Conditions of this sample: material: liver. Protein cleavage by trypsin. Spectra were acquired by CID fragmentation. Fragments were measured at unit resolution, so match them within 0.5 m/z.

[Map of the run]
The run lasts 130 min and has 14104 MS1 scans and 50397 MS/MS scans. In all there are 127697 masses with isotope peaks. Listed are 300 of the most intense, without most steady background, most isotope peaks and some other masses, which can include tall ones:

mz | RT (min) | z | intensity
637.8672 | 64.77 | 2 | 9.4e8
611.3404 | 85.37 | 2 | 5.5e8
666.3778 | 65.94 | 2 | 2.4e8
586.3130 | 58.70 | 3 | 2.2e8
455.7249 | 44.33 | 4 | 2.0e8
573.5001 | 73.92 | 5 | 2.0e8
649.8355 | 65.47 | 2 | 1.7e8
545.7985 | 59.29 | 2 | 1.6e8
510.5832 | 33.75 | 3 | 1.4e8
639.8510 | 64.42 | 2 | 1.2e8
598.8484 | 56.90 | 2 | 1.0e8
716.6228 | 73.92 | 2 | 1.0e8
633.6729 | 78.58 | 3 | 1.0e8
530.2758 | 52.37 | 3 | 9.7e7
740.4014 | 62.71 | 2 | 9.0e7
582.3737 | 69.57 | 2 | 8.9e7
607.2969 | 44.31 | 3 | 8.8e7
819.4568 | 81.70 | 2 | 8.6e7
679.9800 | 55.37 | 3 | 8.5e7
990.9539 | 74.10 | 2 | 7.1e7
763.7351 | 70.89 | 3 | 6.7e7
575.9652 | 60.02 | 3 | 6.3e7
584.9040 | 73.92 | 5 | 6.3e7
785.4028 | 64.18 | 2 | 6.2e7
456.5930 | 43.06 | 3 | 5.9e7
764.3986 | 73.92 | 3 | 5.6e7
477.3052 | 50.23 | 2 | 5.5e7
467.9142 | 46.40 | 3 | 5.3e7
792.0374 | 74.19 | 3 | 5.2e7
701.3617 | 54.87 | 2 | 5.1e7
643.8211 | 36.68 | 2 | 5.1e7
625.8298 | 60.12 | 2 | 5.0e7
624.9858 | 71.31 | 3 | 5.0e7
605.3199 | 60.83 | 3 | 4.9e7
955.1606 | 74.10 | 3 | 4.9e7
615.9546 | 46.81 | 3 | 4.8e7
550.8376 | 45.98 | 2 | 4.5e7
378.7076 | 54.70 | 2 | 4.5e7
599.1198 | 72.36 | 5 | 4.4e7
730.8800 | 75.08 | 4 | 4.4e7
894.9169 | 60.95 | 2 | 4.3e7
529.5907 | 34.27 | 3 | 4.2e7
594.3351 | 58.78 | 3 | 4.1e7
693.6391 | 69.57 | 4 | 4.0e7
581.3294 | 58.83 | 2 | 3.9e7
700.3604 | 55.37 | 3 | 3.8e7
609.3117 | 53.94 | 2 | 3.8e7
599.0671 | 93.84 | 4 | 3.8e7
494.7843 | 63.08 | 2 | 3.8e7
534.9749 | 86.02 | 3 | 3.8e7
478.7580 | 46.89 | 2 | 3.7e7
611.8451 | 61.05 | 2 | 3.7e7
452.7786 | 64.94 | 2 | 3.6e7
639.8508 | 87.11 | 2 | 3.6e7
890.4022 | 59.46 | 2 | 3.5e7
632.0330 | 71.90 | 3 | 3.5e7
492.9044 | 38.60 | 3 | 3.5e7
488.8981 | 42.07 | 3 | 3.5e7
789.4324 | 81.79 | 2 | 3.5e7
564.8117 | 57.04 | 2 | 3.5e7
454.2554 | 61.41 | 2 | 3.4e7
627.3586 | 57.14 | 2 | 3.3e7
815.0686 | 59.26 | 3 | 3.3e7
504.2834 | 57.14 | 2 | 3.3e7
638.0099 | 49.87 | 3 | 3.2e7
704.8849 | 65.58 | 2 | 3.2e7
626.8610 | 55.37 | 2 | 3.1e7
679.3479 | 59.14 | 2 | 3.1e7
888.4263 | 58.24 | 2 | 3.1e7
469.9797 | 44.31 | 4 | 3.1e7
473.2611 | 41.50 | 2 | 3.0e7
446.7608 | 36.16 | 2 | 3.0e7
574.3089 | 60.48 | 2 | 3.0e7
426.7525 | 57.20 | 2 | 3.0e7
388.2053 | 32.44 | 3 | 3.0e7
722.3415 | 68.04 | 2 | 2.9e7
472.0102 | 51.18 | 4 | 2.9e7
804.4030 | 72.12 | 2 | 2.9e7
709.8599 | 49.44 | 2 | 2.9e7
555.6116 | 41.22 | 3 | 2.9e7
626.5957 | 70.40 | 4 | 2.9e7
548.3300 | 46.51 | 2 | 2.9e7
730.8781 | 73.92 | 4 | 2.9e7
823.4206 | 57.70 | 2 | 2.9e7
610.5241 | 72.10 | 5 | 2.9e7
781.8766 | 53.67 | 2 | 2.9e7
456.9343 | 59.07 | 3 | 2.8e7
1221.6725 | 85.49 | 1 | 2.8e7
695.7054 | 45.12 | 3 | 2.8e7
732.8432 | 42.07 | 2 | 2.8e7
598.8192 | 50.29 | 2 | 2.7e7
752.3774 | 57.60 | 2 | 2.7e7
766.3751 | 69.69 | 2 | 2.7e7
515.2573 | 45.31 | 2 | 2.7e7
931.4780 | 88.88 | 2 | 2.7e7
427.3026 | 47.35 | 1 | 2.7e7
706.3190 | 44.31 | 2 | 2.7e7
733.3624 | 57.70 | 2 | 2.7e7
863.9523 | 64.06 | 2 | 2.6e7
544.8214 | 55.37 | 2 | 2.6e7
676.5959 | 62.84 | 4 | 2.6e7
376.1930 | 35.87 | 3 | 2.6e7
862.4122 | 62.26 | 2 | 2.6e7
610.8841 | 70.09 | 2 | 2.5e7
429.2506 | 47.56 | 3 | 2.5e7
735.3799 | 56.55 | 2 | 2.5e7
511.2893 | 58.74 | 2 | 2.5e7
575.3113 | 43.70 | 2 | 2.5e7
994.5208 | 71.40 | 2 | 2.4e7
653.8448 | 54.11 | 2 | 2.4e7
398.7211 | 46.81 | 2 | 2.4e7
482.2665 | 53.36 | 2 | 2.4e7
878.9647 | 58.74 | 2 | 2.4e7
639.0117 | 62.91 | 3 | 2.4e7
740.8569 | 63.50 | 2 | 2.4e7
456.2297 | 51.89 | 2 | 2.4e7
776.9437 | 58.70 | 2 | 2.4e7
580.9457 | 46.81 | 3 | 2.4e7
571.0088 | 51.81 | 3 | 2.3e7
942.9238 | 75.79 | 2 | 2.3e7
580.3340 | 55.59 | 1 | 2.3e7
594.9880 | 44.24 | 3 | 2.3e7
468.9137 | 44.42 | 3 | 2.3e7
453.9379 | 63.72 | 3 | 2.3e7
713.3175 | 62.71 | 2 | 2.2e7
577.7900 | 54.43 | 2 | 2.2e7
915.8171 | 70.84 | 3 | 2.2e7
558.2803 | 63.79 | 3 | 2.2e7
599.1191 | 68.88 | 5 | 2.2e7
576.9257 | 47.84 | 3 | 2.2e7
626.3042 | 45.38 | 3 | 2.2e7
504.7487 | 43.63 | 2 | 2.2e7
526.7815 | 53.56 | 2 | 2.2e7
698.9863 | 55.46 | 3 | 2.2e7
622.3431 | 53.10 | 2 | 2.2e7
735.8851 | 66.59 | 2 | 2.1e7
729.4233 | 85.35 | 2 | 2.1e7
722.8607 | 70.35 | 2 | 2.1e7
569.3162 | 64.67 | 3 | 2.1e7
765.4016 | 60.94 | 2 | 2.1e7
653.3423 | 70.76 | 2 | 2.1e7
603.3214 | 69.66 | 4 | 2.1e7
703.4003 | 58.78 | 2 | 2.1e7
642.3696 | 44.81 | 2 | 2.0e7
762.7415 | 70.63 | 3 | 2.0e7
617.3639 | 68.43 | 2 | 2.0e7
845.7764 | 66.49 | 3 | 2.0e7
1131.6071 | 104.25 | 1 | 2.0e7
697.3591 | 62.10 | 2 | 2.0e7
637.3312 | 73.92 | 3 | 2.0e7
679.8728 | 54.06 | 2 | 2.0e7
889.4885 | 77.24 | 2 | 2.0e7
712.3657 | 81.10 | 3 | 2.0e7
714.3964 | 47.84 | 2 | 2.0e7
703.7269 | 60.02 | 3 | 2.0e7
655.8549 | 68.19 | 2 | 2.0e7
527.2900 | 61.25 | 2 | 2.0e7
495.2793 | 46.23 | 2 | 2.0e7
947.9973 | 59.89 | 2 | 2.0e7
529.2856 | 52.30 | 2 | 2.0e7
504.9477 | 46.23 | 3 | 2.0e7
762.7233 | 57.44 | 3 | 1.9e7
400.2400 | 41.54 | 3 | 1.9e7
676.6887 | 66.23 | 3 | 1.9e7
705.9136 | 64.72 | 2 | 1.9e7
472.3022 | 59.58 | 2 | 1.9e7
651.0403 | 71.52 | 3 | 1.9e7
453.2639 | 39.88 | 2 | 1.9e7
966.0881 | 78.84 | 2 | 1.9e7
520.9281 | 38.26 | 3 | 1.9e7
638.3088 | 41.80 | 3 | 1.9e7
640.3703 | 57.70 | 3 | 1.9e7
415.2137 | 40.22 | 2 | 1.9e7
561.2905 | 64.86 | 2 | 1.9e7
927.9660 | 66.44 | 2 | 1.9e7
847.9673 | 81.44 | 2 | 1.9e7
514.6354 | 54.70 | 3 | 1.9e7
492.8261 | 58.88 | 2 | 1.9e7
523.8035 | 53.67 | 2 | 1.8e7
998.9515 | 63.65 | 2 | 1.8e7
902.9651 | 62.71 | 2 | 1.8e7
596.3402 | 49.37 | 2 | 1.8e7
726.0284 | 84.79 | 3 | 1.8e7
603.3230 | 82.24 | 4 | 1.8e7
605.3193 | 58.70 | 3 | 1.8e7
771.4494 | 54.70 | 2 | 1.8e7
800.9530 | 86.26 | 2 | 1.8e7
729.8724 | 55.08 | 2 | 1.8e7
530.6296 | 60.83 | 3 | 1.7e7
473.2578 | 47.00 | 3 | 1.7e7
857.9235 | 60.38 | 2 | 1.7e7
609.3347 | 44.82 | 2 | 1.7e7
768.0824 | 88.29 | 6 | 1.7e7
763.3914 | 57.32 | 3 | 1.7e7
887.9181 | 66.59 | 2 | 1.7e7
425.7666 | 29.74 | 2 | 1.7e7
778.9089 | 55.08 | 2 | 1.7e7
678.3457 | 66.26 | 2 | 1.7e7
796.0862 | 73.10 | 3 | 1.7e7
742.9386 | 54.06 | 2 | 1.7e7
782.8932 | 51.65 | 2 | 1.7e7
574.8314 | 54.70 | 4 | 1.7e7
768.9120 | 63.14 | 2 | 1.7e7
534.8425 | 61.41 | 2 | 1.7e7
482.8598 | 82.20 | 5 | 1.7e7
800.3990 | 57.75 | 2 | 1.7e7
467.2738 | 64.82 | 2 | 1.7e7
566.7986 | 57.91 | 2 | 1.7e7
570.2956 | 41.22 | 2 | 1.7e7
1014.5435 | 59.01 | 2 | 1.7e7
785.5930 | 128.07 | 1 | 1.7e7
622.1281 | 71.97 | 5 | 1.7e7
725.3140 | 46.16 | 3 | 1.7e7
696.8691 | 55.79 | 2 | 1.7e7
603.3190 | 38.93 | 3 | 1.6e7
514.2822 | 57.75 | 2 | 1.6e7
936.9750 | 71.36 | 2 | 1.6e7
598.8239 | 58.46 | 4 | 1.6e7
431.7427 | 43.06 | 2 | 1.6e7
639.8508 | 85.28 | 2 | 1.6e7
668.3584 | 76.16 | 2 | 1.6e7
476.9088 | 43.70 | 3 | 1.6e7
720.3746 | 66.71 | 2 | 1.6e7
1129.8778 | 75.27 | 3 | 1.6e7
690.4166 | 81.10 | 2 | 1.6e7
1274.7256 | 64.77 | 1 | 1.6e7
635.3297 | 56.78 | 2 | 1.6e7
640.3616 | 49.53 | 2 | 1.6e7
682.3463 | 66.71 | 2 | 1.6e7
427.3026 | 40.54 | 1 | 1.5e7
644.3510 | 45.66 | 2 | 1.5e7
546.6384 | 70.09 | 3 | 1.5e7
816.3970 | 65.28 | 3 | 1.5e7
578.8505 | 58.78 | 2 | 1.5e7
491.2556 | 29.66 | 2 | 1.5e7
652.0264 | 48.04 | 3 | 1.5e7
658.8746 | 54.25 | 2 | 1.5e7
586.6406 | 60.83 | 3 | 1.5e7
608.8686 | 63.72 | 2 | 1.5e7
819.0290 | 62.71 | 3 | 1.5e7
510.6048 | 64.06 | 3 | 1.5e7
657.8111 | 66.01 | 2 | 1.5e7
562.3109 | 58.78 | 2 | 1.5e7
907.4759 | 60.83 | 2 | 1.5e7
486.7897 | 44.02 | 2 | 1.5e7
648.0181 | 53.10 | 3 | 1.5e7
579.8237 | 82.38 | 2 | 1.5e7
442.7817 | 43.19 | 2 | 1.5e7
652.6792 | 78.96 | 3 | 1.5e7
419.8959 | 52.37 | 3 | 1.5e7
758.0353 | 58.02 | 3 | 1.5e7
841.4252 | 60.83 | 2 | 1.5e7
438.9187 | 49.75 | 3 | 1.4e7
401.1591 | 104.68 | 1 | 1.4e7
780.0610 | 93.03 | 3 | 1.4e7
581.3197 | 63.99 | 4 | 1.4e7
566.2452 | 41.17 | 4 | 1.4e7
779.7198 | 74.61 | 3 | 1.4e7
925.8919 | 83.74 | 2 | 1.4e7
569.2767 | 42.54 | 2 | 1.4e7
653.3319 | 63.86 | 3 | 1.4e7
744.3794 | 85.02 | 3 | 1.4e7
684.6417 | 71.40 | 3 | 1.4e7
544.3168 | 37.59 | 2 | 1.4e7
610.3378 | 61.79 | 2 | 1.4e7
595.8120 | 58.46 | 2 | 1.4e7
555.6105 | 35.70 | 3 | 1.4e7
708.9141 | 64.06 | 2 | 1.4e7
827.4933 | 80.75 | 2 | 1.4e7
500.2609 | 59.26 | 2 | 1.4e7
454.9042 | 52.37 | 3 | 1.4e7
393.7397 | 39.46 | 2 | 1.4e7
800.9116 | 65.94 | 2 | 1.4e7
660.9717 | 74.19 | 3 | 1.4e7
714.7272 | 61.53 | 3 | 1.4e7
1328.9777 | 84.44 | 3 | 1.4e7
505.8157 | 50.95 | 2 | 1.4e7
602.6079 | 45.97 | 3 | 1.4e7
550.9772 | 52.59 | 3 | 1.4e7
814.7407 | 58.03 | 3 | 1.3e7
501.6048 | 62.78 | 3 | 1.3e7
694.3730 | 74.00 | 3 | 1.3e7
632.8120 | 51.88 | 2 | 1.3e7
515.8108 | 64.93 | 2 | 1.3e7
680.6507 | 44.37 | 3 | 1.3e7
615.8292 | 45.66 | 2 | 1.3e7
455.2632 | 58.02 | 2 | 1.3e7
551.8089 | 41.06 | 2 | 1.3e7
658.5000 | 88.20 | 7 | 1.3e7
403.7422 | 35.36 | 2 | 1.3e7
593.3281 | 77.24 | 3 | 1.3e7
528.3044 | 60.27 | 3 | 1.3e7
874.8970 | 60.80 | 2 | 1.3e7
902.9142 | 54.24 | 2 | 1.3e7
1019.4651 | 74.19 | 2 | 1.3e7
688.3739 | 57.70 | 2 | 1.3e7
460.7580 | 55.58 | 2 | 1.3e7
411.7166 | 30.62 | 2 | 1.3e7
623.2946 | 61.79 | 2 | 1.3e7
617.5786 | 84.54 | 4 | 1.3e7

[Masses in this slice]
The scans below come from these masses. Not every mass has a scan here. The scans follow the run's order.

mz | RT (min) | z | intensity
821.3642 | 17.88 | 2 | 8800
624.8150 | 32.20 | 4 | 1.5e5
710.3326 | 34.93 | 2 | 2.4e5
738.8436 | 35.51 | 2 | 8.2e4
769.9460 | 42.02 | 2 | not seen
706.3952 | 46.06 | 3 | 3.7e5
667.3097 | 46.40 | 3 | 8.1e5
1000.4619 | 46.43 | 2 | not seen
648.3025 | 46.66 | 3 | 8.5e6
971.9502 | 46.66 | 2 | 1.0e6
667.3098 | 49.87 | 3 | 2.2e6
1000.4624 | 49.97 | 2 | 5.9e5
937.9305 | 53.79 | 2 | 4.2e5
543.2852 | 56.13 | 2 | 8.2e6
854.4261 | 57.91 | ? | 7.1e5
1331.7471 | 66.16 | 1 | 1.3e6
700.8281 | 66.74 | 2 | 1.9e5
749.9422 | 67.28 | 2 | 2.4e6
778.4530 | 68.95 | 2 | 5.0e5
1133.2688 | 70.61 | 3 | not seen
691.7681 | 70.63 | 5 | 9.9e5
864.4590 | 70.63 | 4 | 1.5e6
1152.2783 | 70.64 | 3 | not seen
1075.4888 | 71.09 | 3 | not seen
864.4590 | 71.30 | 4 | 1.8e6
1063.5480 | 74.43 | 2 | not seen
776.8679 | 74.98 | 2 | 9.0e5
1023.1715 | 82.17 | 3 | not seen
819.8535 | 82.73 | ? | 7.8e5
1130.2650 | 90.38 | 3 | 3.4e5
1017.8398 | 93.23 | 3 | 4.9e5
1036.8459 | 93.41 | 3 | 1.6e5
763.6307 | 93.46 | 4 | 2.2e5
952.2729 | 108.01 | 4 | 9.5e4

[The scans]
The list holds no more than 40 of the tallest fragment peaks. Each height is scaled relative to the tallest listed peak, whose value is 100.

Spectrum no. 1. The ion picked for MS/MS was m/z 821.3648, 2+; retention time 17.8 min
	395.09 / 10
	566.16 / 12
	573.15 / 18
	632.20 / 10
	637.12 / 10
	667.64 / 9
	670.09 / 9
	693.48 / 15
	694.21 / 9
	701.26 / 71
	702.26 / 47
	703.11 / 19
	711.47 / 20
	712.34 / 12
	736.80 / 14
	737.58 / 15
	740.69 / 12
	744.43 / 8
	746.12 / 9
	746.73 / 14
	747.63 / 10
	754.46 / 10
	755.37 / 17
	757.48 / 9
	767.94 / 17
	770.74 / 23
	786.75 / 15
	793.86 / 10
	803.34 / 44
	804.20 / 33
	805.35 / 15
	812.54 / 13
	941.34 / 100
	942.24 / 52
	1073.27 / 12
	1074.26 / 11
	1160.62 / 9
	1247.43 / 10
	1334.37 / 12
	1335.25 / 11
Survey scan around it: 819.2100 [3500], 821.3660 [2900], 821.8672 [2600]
Suggested sequence: RQVSTEPSSTSSSSSD (prob. 99%)
Fragment matches: 395.09: y4, 670.09: y7, 941.34: y10, 701.26: b6, 1073.27: b10, 1247.43: b12, 1334.37: b13, 812.54: precursor-H2O++, 942.24: y10 isotope, 1335.25: b13 isotope

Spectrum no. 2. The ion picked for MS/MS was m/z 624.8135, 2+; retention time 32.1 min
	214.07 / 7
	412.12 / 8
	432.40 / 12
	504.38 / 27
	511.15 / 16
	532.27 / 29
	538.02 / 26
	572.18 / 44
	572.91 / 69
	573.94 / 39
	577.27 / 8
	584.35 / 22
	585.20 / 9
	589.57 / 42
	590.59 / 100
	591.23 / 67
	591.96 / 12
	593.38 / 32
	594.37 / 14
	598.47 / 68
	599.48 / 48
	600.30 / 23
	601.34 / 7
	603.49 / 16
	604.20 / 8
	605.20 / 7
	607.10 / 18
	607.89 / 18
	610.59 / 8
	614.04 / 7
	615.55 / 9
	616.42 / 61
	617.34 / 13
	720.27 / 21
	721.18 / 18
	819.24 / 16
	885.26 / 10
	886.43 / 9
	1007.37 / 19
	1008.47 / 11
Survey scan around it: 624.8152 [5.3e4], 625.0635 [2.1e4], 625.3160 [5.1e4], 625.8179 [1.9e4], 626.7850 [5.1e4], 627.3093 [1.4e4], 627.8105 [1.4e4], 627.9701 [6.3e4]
Suggested sequence: ENSVVFNNTPK (prob. 55%)
Fragment matches: 572.91: y5, 720.27: y6, 819.24: y7, 412.12: b4-H2O, 511.15: b5-H2O, 615.55: precursor-H2O++

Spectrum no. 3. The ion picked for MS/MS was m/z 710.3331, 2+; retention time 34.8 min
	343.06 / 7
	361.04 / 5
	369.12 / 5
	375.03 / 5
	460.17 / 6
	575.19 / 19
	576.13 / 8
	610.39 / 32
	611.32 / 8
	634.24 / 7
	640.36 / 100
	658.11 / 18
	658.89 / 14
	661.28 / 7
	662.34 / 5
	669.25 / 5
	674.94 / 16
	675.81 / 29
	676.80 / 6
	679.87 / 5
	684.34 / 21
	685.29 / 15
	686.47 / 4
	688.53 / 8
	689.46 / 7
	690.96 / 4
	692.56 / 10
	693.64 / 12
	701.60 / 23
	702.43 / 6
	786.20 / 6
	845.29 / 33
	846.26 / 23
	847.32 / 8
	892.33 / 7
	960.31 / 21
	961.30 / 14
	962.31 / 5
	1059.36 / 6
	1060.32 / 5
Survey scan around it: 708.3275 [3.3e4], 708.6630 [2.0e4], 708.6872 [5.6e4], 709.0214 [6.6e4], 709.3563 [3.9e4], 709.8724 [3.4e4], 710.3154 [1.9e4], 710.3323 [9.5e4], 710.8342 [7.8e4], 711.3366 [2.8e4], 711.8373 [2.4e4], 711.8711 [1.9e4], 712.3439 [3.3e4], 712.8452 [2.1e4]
Suggested sequence: VTC[+57.0215]VDPNPNFEK (prob. 99%)
Fragment matches: 634.24: y5, 845.29: y7, 960.31: y8, 1059.36: y9, 610.39: y10++, 361.04: b3, 460.17: b4, 575.19: b5, 786.20: b7, 343.06: b3-H2O, 576.13: b5 isotope, 846.26: y7 isotope, 961.30: y8 isotope, 1060.32: y9 isotope

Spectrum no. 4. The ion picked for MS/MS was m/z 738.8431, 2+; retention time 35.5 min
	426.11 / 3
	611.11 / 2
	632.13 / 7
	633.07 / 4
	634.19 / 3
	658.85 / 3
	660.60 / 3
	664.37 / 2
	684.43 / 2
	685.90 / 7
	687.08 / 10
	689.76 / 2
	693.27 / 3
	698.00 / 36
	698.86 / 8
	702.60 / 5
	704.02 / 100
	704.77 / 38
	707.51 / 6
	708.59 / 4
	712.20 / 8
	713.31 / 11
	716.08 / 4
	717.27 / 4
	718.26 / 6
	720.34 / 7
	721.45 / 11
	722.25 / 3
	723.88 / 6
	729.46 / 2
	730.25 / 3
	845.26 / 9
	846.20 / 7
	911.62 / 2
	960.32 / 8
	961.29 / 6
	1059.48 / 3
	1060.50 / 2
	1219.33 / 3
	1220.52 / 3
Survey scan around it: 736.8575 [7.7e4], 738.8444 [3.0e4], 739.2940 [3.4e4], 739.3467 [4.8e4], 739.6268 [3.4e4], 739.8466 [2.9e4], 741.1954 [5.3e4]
Suggested sequence: [+57.0215]-VTC[+57.0215]VDPNPNFEK (prob. 40%)
Fragment matches: 634.19: y5, 845.26: y7, 960.32: y8, 1059.48: y9, 1219.33: y10, 632.13: b5, 961.29: y8 isotope, 1060.50: y9 isotope, 1220.52: y10 isotope

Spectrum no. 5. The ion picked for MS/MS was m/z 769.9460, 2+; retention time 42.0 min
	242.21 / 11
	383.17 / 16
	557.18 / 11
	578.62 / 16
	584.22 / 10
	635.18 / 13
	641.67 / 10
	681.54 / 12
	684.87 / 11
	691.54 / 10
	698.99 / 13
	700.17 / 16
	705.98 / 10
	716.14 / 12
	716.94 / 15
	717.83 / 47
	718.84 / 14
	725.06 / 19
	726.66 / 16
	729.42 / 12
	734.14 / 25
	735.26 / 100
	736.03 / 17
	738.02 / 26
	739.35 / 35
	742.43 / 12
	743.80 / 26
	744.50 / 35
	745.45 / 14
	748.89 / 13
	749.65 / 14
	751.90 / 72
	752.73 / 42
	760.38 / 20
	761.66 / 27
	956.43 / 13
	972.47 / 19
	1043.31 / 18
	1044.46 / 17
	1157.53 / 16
Suggested sequence: [+57.0215]-LVILANNC[+57.0215]PALRK (prob. 85%)
Fragment matches: 584.22: y5, 744.50: y6, 972.47: y8, 1043.31: y9, 684.87: y12++, 383.17: b3, 681.54: b6, 242.21: a2, 745.45: y6 isotope

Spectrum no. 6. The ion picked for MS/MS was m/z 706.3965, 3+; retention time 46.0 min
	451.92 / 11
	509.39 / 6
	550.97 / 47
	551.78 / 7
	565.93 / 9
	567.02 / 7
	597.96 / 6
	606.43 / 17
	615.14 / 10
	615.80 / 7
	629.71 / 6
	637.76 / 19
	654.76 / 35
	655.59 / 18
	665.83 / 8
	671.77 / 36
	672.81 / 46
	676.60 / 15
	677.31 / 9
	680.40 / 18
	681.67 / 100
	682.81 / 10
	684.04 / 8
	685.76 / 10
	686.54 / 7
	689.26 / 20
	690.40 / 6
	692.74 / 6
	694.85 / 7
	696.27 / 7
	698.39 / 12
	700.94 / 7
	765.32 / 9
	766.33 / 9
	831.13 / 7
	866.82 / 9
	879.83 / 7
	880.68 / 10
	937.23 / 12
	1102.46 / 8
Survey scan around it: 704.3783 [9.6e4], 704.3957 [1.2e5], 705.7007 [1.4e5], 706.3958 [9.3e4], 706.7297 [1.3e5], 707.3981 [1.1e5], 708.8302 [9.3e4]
Suggested sequence: [+57.0215]-LERPVIHIDQTGENVIVK (prob. 55%); LE[+57.0215]RPVIHIDQTGENVIVK (prob. 5%)
Fragment matches (best match): 1102.46: y10, 677.31: y12++, 765.32: b6, 565.93: b9++, 629.71: b10++, 680.40: b11++, 879.83: b15++, 451.92: b7++ or y12+++, 671.77: b11-H2O++ or b11-NH3++

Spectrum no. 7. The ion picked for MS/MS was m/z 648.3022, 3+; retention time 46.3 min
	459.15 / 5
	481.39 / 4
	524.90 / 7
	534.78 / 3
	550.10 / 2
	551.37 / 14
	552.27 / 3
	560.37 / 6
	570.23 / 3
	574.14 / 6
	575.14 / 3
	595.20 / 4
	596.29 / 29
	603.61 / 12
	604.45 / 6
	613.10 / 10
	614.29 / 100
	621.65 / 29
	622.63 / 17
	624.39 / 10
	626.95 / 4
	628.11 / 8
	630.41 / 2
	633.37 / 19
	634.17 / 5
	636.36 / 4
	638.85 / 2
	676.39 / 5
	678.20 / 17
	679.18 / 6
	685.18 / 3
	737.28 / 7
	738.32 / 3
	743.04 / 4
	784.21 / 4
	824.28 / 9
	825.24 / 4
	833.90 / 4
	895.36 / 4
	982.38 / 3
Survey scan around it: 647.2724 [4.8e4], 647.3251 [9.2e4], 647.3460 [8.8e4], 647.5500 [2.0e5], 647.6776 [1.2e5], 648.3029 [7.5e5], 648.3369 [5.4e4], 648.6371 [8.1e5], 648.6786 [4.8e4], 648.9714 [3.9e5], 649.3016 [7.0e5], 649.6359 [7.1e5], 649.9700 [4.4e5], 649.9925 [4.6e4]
Suggested sequence: HDPSLQPWSASYDPGSAK (prob. 90%)
Fragment matches: 459.15: y5, 574.14: y6, 737.28: y7, 824.28: y8, 895.36: y9, 982.38: y10, 633.37: y12++, 550.10: b5, 678.20: b6, 560.37: b10++, 603.61: b11++, 685.18: b12++, 624.39: y12-H2O++, 551.37: b10-H2O++, 575.14: y6 isotope, 679.18: b6 isotope, 738.32: y7 isotope, 825.24: y8 isotope

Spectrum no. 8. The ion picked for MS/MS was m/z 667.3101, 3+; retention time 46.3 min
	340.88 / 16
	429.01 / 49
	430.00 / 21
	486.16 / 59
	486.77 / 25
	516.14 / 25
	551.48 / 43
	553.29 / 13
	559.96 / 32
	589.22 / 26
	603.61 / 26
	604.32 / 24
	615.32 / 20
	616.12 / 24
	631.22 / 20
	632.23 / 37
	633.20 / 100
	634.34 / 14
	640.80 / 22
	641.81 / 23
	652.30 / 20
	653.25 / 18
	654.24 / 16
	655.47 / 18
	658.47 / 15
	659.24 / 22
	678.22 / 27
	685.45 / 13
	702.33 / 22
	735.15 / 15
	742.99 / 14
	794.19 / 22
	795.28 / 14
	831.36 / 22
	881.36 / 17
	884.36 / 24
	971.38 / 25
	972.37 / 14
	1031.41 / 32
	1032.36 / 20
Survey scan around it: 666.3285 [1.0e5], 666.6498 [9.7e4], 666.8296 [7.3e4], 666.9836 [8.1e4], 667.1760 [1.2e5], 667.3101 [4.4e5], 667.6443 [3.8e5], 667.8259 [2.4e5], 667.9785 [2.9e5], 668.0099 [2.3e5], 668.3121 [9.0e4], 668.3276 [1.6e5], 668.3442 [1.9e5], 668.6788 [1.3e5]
Suggested sequence: HDPSLQPWSASYDPGSAK[+57.0215] (prob. 10%); HDPSLQPWSASYD[+57.0215]PGSAK (prob. 10%); [+57.0215]-HDPSLQPWSASYDPGSAK (prob. 5%)
Fragment matches (best match): 516.14: y5, 631.22: y6, 794.19: y7, 881.36: y8, 678.22: b6, 559.96: b10++, 603.61: b11++, 685.45: b12++, 742.99: b13++, 795.28: y7 isotope

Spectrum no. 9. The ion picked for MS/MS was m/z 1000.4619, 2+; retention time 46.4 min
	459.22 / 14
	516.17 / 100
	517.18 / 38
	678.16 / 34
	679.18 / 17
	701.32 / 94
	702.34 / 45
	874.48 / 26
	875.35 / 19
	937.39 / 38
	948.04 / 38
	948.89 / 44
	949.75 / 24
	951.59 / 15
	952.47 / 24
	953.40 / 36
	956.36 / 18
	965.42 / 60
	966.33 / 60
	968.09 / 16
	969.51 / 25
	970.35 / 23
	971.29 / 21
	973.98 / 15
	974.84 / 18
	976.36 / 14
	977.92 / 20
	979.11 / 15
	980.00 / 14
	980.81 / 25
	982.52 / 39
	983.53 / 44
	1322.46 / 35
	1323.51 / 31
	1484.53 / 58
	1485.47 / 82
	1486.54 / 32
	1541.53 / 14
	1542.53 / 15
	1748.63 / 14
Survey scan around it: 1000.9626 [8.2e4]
Suggested sequence: HDPSLQPWSASYD[+57.0215]PGSAK (prob. 20%); HDPSLQPWSASYDPGSAK[+57.0215] (prob. 5%)
Fragment matches (best match): 459.22: y5, 952.47: y9, 1322.46: y12, 874.48: y16++, 678.16: b6, 1541.53: b13, 679.18: b6 isotope, 1323.51: y12 isotope, 1542.53: b13 isotope

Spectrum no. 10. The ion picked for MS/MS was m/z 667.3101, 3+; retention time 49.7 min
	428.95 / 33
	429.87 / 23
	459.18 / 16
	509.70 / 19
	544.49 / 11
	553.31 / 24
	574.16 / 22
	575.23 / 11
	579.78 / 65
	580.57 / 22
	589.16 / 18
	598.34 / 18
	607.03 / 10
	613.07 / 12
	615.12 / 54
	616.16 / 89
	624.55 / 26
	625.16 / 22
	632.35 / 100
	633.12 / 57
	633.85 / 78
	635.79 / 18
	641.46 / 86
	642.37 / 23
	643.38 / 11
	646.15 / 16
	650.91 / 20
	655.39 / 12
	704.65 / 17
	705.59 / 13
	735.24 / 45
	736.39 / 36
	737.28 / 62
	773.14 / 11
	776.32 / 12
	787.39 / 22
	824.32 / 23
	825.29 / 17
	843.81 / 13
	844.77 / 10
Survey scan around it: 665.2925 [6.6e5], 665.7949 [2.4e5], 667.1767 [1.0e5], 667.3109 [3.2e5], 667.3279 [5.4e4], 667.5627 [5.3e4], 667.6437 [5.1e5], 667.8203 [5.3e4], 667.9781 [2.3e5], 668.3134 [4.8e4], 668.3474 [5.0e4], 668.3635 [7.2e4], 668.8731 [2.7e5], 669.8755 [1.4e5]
Suggested sequence: [+57.0215]-HDPSLQPWSASYDPGSAK (prob. 30%)
Fragment matches: 459.18: y5, 574.16: y6, 737.28: y7, 824.32: y8, 735.24: b6, 509.70: b8++, 553.31: b9++, 632.35: b11++, 589.16: b5-H2O or b10++, 575.23: y6 isotope

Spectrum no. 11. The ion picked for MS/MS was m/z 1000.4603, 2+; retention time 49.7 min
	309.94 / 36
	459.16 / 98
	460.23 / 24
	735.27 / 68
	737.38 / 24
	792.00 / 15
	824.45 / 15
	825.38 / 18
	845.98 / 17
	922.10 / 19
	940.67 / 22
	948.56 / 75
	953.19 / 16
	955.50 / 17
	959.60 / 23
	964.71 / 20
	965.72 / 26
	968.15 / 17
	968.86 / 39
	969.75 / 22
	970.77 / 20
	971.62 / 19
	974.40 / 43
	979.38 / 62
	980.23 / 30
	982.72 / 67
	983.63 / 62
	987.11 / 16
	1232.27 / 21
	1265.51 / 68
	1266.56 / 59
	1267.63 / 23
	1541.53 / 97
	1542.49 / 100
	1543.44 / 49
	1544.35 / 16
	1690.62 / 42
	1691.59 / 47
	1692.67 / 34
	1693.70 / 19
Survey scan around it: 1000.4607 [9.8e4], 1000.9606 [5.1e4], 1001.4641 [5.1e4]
Suggested sequence: [+57.0215]-HDPSLQPWSASYDPGSAK (prob. 30%); H[+57.0215]DPSLQPWSASYDPGSAK (prob. 5%)
Fragment matches (best match): 459.16: y5, 737.38: y7, 824.45: y8, 982.72: y10, 1265.51: y12, 1690.62: y16, 845.98: y16++, 309.94: b2, 735.27: b6, 1541.53: b13, 460.23: y5 isotope, 1266.56: y12 isotope, 1542.49: b13 isotope, 1691.59: y16 isotope

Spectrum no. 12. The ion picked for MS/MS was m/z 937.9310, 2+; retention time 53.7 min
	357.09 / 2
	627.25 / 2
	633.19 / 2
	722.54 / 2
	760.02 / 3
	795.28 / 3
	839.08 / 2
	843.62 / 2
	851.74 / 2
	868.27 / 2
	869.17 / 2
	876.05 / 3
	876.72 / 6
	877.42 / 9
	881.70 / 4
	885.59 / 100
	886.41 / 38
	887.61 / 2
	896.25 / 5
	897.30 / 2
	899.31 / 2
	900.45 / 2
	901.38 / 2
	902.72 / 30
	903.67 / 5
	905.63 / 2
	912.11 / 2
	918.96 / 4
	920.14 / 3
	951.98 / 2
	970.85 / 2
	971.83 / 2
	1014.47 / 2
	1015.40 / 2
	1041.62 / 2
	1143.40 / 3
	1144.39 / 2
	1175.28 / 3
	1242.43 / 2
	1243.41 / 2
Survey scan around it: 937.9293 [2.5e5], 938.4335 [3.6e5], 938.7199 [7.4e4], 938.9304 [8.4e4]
Suggested sequence: [+57.0215]-DIAFEVEDC[+57.0215]DHIVQK (prob. 35%)
Fragment matches: 899.31: y7, 1143.40: y9, 760.02: y12++, 795.28: y13++, 633.19: b5, 1144.39: y9 isotope

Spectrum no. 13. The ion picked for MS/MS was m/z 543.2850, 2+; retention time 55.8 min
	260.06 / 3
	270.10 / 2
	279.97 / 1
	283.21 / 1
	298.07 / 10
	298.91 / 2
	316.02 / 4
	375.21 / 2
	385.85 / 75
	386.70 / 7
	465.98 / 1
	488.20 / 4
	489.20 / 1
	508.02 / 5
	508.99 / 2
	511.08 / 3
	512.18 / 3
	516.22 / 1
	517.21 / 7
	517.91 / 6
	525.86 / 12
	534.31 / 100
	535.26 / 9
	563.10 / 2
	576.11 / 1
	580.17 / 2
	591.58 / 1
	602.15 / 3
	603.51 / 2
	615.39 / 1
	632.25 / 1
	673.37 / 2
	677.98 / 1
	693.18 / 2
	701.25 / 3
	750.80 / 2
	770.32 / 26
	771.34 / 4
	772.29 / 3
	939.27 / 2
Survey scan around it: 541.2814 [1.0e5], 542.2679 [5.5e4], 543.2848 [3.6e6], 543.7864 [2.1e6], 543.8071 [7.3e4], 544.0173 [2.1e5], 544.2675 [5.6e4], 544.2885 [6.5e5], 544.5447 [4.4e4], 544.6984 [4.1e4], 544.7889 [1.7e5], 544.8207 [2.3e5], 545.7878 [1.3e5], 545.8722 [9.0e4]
Suggested sequence: EWPANLDLK (prob. 98%)
Fragment matches: 260.06: y2, 375.21: y3, 488.20: y4, 602.15: y5, 770.32: y7, 385.85: y7++, 316.02: b2, 298.07: b2-H2O, 534.31: precursor-H2O++, 489.20: y4 isotope, 771.34: y7 isotope

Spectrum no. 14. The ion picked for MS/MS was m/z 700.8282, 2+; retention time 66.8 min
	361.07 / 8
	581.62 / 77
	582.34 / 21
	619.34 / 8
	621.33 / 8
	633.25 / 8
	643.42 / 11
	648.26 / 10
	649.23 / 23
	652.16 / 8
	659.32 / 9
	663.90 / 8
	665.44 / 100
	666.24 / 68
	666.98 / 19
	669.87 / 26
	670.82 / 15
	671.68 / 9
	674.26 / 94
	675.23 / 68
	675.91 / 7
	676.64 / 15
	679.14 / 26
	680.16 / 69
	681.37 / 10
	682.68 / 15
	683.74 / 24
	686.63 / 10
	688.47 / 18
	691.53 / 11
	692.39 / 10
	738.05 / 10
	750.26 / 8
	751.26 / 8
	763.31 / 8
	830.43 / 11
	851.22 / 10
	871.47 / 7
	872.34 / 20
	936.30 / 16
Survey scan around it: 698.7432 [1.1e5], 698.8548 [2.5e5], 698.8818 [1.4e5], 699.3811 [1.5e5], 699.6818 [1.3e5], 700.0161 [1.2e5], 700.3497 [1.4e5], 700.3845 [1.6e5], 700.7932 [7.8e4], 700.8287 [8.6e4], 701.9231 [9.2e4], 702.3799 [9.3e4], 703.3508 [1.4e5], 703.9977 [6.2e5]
Suggested sequence: [+57.0215]-FSEETEFLWR (prob. 25%)
Fragment matches: 361.07: y2, 621.33: y4, 750.26: y5, 851.22: y6, 633.25: b5-H2O

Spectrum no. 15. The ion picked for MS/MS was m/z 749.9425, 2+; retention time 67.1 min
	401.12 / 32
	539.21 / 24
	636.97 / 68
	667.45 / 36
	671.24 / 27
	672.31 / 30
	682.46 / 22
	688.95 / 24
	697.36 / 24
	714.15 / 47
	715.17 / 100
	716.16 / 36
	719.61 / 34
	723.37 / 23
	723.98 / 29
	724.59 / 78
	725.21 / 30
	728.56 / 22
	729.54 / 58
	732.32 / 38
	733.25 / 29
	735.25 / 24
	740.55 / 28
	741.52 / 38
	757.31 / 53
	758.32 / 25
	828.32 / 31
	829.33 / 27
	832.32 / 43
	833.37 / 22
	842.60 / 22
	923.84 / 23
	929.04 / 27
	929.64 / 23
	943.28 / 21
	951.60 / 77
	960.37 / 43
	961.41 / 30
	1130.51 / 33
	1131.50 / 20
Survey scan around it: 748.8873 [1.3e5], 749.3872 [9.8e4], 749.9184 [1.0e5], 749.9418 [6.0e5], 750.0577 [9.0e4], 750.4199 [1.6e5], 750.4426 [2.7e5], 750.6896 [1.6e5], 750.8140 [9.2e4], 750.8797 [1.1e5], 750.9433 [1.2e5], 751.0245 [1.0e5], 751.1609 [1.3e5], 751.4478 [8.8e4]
Suggested sequence: LLAAGLQC[+57.0215]SALLLR (prob. 90%)
Fragment matches: 401.12: y3, 672.31: y6, 832.32: y7, 960.37: y8, 1130.51: y10, 636.97: y12++, 539.21: b6, 833.37: y7 isotope, 961.41: y8 isotope, 1131.50: y10 isotope

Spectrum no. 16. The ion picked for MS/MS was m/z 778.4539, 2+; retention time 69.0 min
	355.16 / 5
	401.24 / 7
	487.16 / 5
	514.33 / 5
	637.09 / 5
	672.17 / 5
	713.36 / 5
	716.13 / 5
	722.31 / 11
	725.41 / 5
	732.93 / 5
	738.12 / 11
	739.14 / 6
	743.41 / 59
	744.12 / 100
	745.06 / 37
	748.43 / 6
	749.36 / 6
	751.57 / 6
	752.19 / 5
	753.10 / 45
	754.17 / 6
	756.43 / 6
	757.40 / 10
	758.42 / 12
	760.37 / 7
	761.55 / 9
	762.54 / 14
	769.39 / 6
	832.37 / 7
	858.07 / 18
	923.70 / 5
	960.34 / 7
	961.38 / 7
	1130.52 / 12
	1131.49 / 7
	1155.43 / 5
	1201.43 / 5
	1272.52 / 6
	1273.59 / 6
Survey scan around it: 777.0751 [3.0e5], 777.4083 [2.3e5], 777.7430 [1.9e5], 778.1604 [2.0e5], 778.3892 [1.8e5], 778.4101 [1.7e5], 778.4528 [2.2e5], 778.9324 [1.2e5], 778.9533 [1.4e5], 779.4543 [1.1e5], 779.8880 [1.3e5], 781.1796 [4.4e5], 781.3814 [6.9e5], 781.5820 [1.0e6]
Suggested sequence: [+57.0215]-LLAAGLQC[+57.0215]SALLLR (prob. 40%)
Fragment matches: 401.24: y3, 514.33: y4, 832.37: y7, 960.34: y8, 1130.52: y10, 1201.43: y11, 1272.52: y12, 355.16: b3, 1155.43: b11, 769.39: precursor-H2O++, 1131.49: y10 isotope, 1273.59: y12 isotope

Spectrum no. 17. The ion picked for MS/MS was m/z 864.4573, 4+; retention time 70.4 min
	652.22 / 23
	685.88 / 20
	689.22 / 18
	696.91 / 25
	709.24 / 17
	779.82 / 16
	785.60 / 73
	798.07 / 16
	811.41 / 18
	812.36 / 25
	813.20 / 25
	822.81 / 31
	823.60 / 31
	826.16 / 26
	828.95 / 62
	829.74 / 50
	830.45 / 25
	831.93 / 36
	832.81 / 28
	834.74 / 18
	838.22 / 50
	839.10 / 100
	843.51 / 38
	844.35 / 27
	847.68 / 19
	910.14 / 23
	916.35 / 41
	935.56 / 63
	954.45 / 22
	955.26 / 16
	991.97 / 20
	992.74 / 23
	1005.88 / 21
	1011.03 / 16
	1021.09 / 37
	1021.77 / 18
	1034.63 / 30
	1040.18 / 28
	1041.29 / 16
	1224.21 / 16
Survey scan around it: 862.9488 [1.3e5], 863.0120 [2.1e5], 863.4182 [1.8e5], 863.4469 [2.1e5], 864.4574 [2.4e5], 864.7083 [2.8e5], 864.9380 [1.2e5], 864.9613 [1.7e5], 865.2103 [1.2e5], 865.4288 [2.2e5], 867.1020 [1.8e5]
Suggested sequence: none found

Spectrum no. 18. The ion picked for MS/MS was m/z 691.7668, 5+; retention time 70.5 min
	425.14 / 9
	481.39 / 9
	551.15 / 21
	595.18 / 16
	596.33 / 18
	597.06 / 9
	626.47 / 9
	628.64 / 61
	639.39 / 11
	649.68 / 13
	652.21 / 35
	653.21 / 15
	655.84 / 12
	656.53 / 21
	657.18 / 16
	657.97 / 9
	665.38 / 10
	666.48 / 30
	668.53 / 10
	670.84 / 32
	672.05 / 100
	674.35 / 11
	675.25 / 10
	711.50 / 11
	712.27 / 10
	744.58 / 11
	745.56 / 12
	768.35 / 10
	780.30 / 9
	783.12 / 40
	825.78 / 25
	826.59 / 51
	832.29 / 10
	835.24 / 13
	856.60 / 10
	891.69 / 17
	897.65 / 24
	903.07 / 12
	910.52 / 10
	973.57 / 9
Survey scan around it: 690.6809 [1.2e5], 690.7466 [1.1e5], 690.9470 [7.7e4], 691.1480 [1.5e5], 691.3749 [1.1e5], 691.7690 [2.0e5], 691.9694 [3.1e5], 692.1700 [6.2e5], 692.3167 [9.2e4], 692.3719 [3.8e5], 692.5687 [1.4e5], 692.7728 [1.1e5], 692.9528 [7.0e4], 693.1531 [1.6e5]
Suggested sequence: [+57.0215]-KRPIHLSFDVDGLDPAFTPATGTPVLGGLSYR (prob. 30%); KRPIH[+57.0215]LSFDVDGLDPAFTPATGTPVLGGLSYR (prob. 5%)
Fragment matches (best match): 425.14: y3, 595.18: y5, 652.21: y6, 481.39: y9++, 745.56: y15++, 903.07: y18++, 653.21: y6 isotope

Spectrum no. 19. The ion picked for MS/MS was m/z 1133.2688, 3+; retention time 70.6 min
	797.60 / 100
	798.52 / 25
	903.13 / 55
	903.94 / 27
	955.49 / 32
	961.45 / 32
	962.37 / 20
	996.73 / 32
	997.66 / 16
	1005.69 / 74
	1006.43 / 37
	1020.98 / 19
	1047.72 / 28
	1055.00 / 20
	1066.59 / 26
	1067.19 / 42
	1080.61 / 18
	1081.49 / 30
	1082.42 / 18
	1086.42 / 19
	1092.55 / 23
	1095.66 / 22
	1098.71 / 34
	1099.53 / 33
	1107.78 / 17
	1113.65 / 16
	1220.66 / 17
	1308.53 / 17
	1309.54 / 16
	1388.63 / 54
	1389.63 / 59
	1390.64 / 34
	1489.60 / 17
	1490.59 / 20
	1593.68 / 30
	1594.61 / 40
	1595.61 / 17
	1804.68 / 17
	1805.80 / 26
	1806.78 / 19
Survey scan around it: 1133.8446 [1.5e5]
Suggested sequence: KRPIHLSFDVDGLDPAFTPATGTPVLGGLSYR (prob. 60%)
Fragment matches: 961.45: y9, 1220.66: y12, 1388.63: y14, 1489.60: y15, 1804.68: y18, 903.13: y18++, 1006.43: y29+++, 1308.53: b11, 1593.68: b14, 797.60: b14++, 955.49: b17++, 1005.69: b18++, 1020.98: b30+++, 1080.61: b20-H2O++, 1066.59: a9, 962.37: y9 isotope, 1309.54: b11 isotope

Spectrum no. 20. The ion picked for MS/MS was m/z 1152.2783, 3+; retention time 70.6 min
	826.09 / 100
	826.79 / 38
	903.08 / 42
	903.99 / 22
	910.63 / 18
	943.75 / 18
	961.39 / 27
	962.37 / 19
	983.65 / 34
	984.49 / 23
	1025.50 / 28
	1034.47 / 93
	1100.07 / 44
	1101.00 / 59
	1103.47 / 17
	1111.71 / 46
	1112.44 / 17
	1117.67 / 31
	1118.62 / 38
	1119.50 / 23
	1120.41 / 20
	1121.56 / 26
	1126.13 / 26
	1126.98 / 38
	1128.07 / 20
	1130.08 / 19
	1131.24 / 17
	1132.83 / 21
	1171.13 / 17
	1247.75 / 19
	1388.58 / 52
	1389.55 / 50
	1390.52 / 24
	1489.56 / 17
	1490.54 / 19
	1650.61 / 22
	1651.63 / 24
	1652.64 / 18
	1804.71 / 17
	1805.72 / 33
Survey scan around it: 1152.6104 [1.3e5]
Suggested sequence: [+57.0215]-KRPIHLSFDVDGLDPAFTPATGTPVLGGLSYR (prob. 25%)
Fragment matches: 961.39: y9, 1388.58: y14, 1489.56: y15, 1804.71: y18, 903.08: y18++, 1103.47: y22++, 1650.61: b14, 826.09: b14++, 983.65: b17++, 1034.47: b18++, 1117.67: b20++, 1247.75: b23++, 1025.50: b18-NH3++ or b18-H2O++, 962.37: y9 isotope, 1389.55: y14 isotope, 1490.54: y15 isotope, 1651.63: b14 isotope

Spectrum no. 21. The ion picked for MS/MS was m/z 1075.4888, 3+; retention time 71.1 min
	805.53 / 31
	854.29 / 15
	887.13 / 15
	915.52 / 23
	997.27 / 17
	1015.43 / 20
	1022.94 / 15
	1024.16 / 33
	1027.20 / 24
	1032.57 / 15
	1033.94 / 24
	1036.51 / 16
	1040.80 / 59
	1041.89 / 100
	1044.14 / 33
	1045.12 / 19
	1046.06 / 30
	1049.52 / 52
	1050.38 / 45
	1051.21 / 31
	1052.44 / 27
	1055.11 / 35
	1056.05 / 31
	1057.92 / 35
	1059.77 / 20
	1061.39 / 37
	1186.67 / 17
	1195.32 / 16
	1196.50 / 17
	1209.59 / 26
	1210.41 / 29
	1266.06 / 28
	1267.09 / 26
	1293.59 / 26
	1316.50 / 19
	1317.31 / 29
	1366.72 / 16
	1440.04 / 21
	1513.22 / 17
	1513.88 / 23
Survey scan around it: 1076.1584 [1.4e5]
Suggested sequence: [+57.0215]-AAFFVTLDESEQGYREEDPEASIDSYAK (prob. 30%)
Fragment matches: 854.29: y8, 1195.32: y11, 805.53: y14++, 887.13: y15++, 915.52: y16++, 1044.14: y18++, 1209.59: y21++, 1266.06: y22++, 1316.50: y23++, 1440.04: y25++, 1513.22: y26++, 1015.43: b17++

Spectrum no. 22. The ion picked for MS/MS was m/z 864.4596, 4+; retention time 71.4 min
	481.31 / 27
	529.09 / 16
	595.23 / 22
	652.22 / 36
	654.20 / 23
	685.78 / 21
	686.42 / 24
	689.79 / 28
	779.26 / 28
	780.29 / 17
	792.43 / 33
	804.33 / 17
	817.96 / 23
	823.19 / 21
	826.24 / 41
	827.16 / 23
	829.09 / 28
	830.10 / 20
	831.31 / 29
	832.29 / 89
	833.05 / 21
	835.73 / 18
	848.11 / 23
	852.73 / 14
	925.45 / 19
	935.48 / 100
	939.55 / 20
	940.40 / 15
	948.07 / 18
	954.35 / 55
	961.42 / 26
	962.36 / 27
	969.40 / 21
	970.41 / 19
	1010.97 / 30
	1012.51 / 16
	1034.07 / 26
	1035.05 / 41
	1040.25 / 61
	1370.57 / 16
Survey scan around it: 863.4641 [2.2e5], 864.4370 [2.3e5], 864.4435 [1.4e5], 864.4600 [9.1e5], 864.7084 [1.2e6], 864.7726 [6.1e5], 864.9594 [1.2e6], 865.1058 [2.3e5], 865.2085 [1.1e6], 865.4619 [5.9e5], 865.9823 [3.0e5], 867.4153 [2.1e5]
Suggested sequence: [+57.0215]-KRPIHLSFDVDGLDPAFTPATGTPVLGGLSYR (prob. 25%); KRPIH[+57.0215]LSFDVDGLDPAFTPATGTPVLGGLSYR (prob. 5%)
Fragment matches (best match): 595.23: y5, 652.22: y6, 961.42: y9, 481.31: y9++, 1034.07: b18++, 689.79: b18+++, 832.29: b23+++, 935.48: b26+++, 954.35: b27+++, 1010.97: b29+++, 1040.25: b30+++, 1370.57: y14-H2O, 826.24: b14++ or b23-H2O+++

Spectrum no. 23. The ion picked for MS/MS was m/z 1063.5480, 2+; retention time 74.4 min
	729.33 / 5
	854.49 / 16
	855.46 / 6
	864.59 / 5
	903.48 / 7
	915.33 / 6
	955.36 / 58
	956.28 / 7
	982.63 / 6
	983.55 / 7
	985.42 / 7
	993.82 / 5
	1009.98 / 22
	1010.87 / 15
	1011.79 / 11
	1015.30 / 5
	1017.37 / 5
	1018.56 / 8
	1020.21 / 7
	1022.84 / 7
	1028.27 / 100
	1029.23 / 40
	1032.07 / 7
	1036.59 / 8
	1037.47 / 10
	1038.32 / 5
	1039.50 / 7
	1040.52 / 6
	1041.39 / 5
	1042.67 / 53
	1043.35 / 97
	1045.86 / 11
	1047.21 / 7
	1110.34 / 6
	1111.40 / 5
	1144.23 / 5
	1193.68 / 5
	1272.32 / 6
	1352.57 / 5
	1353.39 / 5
Suggested sequence: [+57.0215]-GC[+57.0215]TGDLLEIQQPVDLAALR (prob. 35%)
Fragment matches: 854.49: y8, 982.63: y9, 903.48: b8, 855.46: y8 isotope

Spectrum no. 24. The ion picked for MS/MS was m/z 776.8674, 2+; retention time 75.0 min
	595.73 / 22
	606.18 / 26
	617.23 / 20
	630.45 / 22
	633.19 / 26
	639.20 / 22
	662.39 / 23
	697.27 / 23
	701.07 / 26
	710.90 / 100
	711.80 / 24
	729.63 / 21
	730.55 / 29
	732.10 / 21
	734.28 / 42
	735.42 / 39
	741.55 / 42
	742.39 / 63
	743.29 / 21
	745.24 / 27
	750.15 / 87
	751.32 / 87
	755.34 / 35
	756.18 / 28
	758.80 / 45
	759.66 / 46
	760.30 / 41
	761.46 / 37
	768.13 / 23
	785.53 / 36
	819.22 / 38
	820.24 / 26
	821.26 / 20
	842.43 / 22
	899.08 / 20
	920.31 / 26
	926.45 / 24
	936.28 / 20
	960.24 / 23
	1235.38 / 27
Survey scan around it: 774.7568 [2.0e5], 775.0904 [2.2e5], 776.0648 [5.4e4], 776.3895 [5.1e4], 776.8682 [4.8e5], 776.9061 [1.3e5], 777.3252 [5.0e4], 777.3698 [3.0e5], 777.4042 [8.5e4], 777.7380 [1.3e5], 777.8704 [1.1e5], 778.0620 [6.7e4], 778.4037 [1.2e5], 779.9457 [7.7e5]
Suggested sequence: LFATEATSDWLNAN (prob. 75%)
Fragment matches: 617.23: y5, 732.10: y6, 819.22: y7, 920.31: y8, 633.19: b6, 734.28: b7, 936.28: b9, 1235.38: b11, 820.24: y7 isotope

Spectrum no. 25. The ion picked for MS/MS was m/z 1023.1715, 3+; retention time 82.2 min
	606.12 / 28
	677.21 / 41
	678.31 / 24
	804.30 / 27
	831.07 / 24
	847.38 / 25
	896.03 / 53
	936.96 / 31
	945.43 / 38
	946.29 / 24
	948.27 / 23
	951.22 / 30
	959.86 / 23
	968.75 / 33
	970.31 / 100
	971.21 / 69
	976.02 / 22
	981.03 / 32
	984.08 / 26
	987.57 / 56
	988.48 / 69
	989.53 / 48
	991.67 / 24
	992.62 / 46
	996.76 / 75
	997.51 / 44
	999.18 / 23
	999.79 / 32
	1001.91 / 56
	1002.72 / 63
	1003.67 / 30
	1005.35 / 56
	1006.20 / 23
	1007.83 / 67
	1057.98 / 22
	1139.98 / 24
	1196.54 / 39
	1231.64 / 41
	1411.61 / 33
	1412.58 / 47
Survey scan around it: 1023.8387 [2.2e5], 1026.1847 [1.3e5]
Suggested sequence: AAELGAELGAQAISHLEEVSDEGIAAM[+15.9949]AAAR (prob. 90%)
Fragment matches: 606.12: y6, 677.21: y7, 847.38: y9, 936.96: y18++, 976.02: y29+++, 999.79: y30+++, 896.03: b18++, 945.43: b19++, 1139.98: b23++, 1196.54: b24++, 1231.64: b25++, 1411.61: b29++, 678.31: y7 isotope

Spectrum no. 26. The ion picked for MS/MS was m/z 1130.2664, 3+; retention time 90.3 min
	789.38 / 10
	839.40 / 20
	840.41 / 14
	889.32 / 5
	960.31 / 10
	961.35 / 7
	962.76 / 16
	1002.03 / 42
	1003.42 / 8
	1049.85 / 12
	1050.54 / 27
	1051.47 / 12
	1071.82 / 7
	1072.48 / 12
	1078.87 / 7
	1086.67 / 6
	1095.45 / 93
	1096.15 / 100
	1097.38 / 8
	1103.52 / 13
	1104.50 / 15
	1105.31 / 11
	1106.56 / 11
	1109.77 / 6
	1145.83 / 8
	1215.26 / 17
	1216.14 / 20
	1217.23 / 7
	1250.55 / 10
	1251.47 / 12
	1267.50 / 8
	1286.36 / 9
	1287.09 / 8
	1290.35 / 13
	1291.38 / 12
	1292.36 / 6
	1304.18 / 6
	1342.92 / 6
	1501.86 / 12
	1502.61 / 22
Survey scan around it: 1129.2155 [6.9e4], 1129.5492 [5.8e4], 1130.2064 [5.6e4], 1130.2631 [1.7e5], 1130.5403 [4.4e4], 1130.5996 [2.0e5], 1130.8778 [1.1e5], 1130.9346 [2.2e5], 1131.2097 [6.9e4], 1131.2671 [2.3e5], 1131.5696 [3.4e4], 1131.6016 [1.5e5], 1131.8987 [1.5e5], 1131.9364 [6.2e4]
Suggested sequence: EAYQNVLAAGC[+57.0215]IPLTLGGDQTITYPILQAVAK (prob. 90%)
Fragment matches: 839.40: y8, 1103.52: y10, 1002.03: y19++, 1050.54: y20++, 1215.26: y23++, 1250.55: y24++, 1286.36: y25++, 1342.92: y26++, 889.32: b8, 960.31: b9, 1290.35: b12, 840.41: y8 isotope, 961.35: b9 isotope, 1291.38: b12 isotope

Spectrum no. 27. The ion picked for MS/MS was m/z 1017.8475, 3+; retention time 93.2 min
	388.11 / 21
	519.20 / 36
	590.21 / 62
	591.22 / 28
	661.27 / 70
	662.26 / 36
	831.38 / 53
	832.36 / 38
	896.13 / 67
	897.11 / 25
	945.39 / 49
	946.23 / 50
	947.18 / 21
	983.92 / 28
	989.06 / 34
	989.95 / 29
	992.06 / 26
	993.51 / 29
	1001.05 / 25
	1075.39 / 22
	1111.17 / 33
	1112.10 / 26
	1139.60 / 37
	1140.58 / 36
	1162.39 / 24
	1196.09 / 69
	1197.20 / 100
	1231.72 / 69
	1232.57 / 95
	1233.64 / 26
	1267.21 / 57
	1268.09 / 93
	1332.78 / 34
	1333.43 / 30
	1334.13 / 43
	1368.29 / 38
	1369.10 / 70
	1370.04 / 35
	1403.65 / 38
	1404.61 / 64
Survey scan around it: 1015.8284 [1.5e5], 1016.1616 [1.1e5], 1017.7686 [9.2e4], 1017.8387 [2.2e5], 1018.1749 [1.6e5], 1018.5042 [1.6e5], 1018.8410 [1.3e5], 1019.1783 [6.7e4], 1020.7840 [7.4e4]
Relative to scan 25, this peptide measures about 15.97 Da lighter. The peaks in common include that scan's b18++, b19++, b23++, b24++ and b25++. Moved by the same mass, divided by the ion's charge: that scan's b29++ to 1403.65, y6 to 590.21, y7 to 661.27, y9 to 831.38.
Suggested sequence: AAELGAELGAQAISHLEEVSDEGIAAMAAAR (prob. 90%)
Fragment matches: 388.11: y4, 519.20: y5, 590.21: y6, 661.27: y7, 831.38: y9, 1075.39: y11, 1162.39: y12, 1334.13: y27++, 896.13: b18++, 945.39: b19++, 989.06: b20++, 1111.17: b22++, 1139.60: b23++, 1196.09: b24++, 1231.72: b25++, 1267.21: b26++, 1332.78: b27++, 1368.29: b28++, 1403.65: b29++, 993.51: b11-H2O, 591.22: y6 isotope, 662.26: y7 isotope

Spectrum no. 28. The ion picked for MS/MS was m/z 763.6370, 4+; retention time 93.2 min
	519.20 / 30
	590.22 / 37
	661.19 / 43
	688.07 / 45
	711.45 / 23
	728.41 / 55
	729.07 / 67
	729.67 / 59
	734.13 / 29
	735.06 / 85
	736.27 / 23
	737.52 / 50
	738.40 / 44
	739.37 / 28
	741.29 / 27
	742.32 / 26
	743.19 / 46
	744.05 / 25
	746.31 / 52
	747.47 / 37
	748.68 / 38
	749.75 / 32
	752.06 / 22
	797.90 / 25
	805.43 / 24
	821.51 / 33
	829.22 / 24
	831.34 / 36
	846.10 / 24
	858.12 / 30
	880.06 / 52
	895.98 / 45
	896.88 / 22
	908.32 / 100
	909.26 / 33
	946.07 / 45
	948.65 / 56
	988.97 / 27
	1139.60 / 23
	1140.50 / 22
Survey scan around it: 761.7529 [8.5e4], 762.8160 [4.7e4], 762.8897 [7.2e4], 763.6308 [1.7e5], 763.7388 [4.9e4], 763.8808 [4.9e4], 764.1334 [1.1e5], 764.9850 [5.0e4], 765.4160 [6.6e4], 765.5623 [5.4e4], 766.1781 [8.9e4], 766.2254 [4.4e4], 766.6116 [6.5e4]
Same neutral mass as scan 27, at another charge and at about the same time. Shared peaks include scan 27's b18++, b20++, b23++, y5, y6, y7 and y9.
Suggested sequence: AAELGAELGAQAISHLEEVSDEGIAAMAAAR (prob. 90%)
Fragment matches: 519.20: y5, 590.22: y6, 661.19: y7, 831.34: y9, 895.98: b18++, 988.97: b20++, 1139.60: b23++

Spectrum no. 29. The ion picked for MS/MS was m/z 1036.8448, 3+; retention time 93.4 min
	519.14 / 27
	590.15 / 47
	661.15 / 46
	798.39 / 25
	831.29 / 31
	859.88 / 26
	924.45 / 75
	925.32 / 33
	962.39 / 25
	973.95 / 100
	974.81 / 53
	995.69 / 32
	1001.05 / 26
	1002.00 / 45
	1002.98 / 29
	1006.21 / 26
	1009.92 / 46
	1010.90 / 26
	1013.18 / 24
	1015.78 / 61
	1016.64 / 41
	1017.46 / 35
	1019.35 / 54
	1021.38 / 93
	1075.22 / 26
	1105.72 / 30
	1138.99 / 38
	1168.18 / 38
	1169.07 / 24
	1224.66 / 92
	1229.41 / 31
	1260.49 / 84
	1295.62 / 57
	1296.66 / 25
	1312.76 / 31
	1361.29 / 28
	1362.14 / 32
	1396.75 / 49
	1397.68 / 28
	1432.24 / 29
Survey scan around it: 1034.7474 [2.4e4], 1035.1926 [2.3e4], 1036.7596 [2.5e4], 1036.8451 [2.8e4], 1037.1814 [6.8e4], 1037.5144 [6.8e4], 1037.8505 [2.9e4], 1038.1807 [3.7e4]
Suggested sequence: no reliable match

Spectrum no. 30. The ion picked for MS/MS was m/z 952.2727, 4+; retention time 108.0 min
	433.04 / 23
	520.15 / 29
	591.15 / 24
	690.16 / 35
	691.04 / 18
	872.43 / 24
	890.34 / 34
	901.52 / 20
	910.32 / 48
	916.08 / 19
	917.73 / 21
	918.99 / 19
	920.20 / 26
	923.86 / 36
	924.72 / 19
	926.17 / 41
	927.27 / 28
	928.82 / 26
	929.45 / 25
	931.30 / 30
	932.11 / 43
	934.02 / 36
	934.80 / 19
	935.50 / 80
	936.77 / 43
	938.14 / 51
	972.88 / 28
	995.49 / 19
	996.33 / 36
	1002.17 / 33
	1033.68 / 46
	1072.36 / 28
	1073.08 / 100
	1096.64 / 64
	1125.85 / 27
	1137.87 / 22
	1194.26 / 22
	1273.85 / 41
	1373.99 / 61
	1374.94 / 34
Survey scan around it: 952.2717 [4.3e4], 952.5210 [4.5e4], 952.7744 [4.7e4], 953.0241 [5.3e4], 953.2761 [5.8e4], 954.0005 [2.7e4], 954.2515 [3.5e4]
Suggested sequence: [+57.0215]-APSQLALFSVSDKTGLVEFARSLASLGLSLVASGGTAK (prob. 30%)
Fragment matches: 433.04: y5, 520.15: y6, 591.15: y7, 690.16: y8, 890.34: y10, 1137.87: b21++, 1273.85: b24++, 1373.99: b26++, 916.08: b26+++, 935.50: b27+++, 972.88: b28+++, 1002.17: b29+++, 1194.26: y25-H2O++ or y36+++, 691.04: y8 isotope

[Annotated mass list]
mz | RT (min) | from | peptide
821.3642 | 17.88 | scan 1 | RQVSTEPSSTSSSSSD
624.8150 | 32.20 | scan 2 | ENSVVFNNTPK (uncertain)
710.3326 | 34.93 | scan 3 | VTC[+57.0215]VDPNPNFEK
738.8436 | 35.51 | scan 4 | [+57.0215]-VTC[+57.0215]VDPNPNFEK (only a guess)
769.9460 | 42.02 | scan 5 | [+57.0215]-LVILANNC[+57.0215]PALRK
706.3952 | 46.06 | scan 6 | [+57.0215]-LERPVIHIDQTGENVIVK (uncertain)
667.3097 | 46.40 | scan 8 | HDPSLQPWSASYDPGSAK[+57.0215] (only a guess)
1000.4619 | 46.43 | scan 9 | HDPSLQPWSASYD[+57.0215]PGSAK (only a guess)
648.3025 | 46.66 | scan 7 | HDPSLQPWSASYDPGSAK
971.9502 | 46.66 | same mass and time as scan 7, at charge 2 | HDPSLQPWSASYDPGSAK
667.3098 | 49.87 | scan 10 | [+57.0215]-HDPSLQPWSASYDPGSAK (only a guess)
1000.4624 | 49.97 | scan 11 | [+57.0215]-HDPSLQPWSASYDPGSAK (only a guess)
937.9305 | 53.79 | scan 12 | [+57.0215]-DIAFEVEDC[+57.0215]DHIVQK (only a guess)
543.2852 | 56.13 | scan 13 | EWPANLDLK
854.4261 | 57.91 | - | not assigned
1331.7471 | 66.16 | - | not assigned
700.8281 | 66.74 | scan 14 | [+57.0215]-FSEETEFLWR (only a guess)
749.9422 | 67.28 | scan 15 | LLAAGLQC[+57.0215]SALLLR
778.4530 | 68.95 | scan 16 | [+57.0215]-LLAAGLQC[+57.0215]SALLLR (only a guess)
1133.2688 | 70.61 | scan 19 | KRPIHLSFDVDGLDPAFTPATGTPVLGGLSYR (uncertain)
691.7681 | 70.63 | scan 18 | [+57.0215]-KRPIHLSFDVDGLDPAFTPATGTPVLGGLSYR (only a guess)
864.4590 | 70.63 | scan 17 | not assigned
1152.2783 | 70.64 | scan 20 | [+57.0215]-KRPIHLSFDVDGLDPAFTPATGTPVLGGLSYR (only a guess)
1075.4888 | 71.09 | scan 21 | [+57.0215]-AAFFVTLDESEQGYREEDPEASIDSYAK (only a guess)
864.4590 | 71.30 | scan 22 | [+57.0215]-KRPIHLSFDVDGLDPAFTPATGTPVLGGLSYR (only a guess)
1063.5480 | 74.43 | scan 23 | [+57.0215]-GC[+57.0215]TGDLLEIQQPVDLAALR (only a guess)
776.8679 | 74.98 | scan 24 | LFATEATSDWLNAN (uncertain)
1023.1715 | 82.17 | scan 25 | AAELGAELGAQAISHLEEVSDEGIAAM[+15.9949]AAAR
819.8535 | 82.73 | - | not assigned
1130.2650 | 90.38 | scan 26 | EAYQNVLAAGC[+57.0215]IPLTLGGDQTITYPILQAVAK
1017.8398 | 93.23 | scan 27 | AAELGAELGAQAISHLEEVSDEGIAAMAAAR
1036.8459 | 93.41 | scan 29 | not assigned
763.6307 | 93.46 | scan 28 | AAELGAELGAQAISHLEEVSDEGIAAMAAAR
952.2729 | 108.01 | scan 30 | [+57.0215]-APSQLALFSVSDKTGLVEFARSLASLGLSLVASGGTAK (only a guess)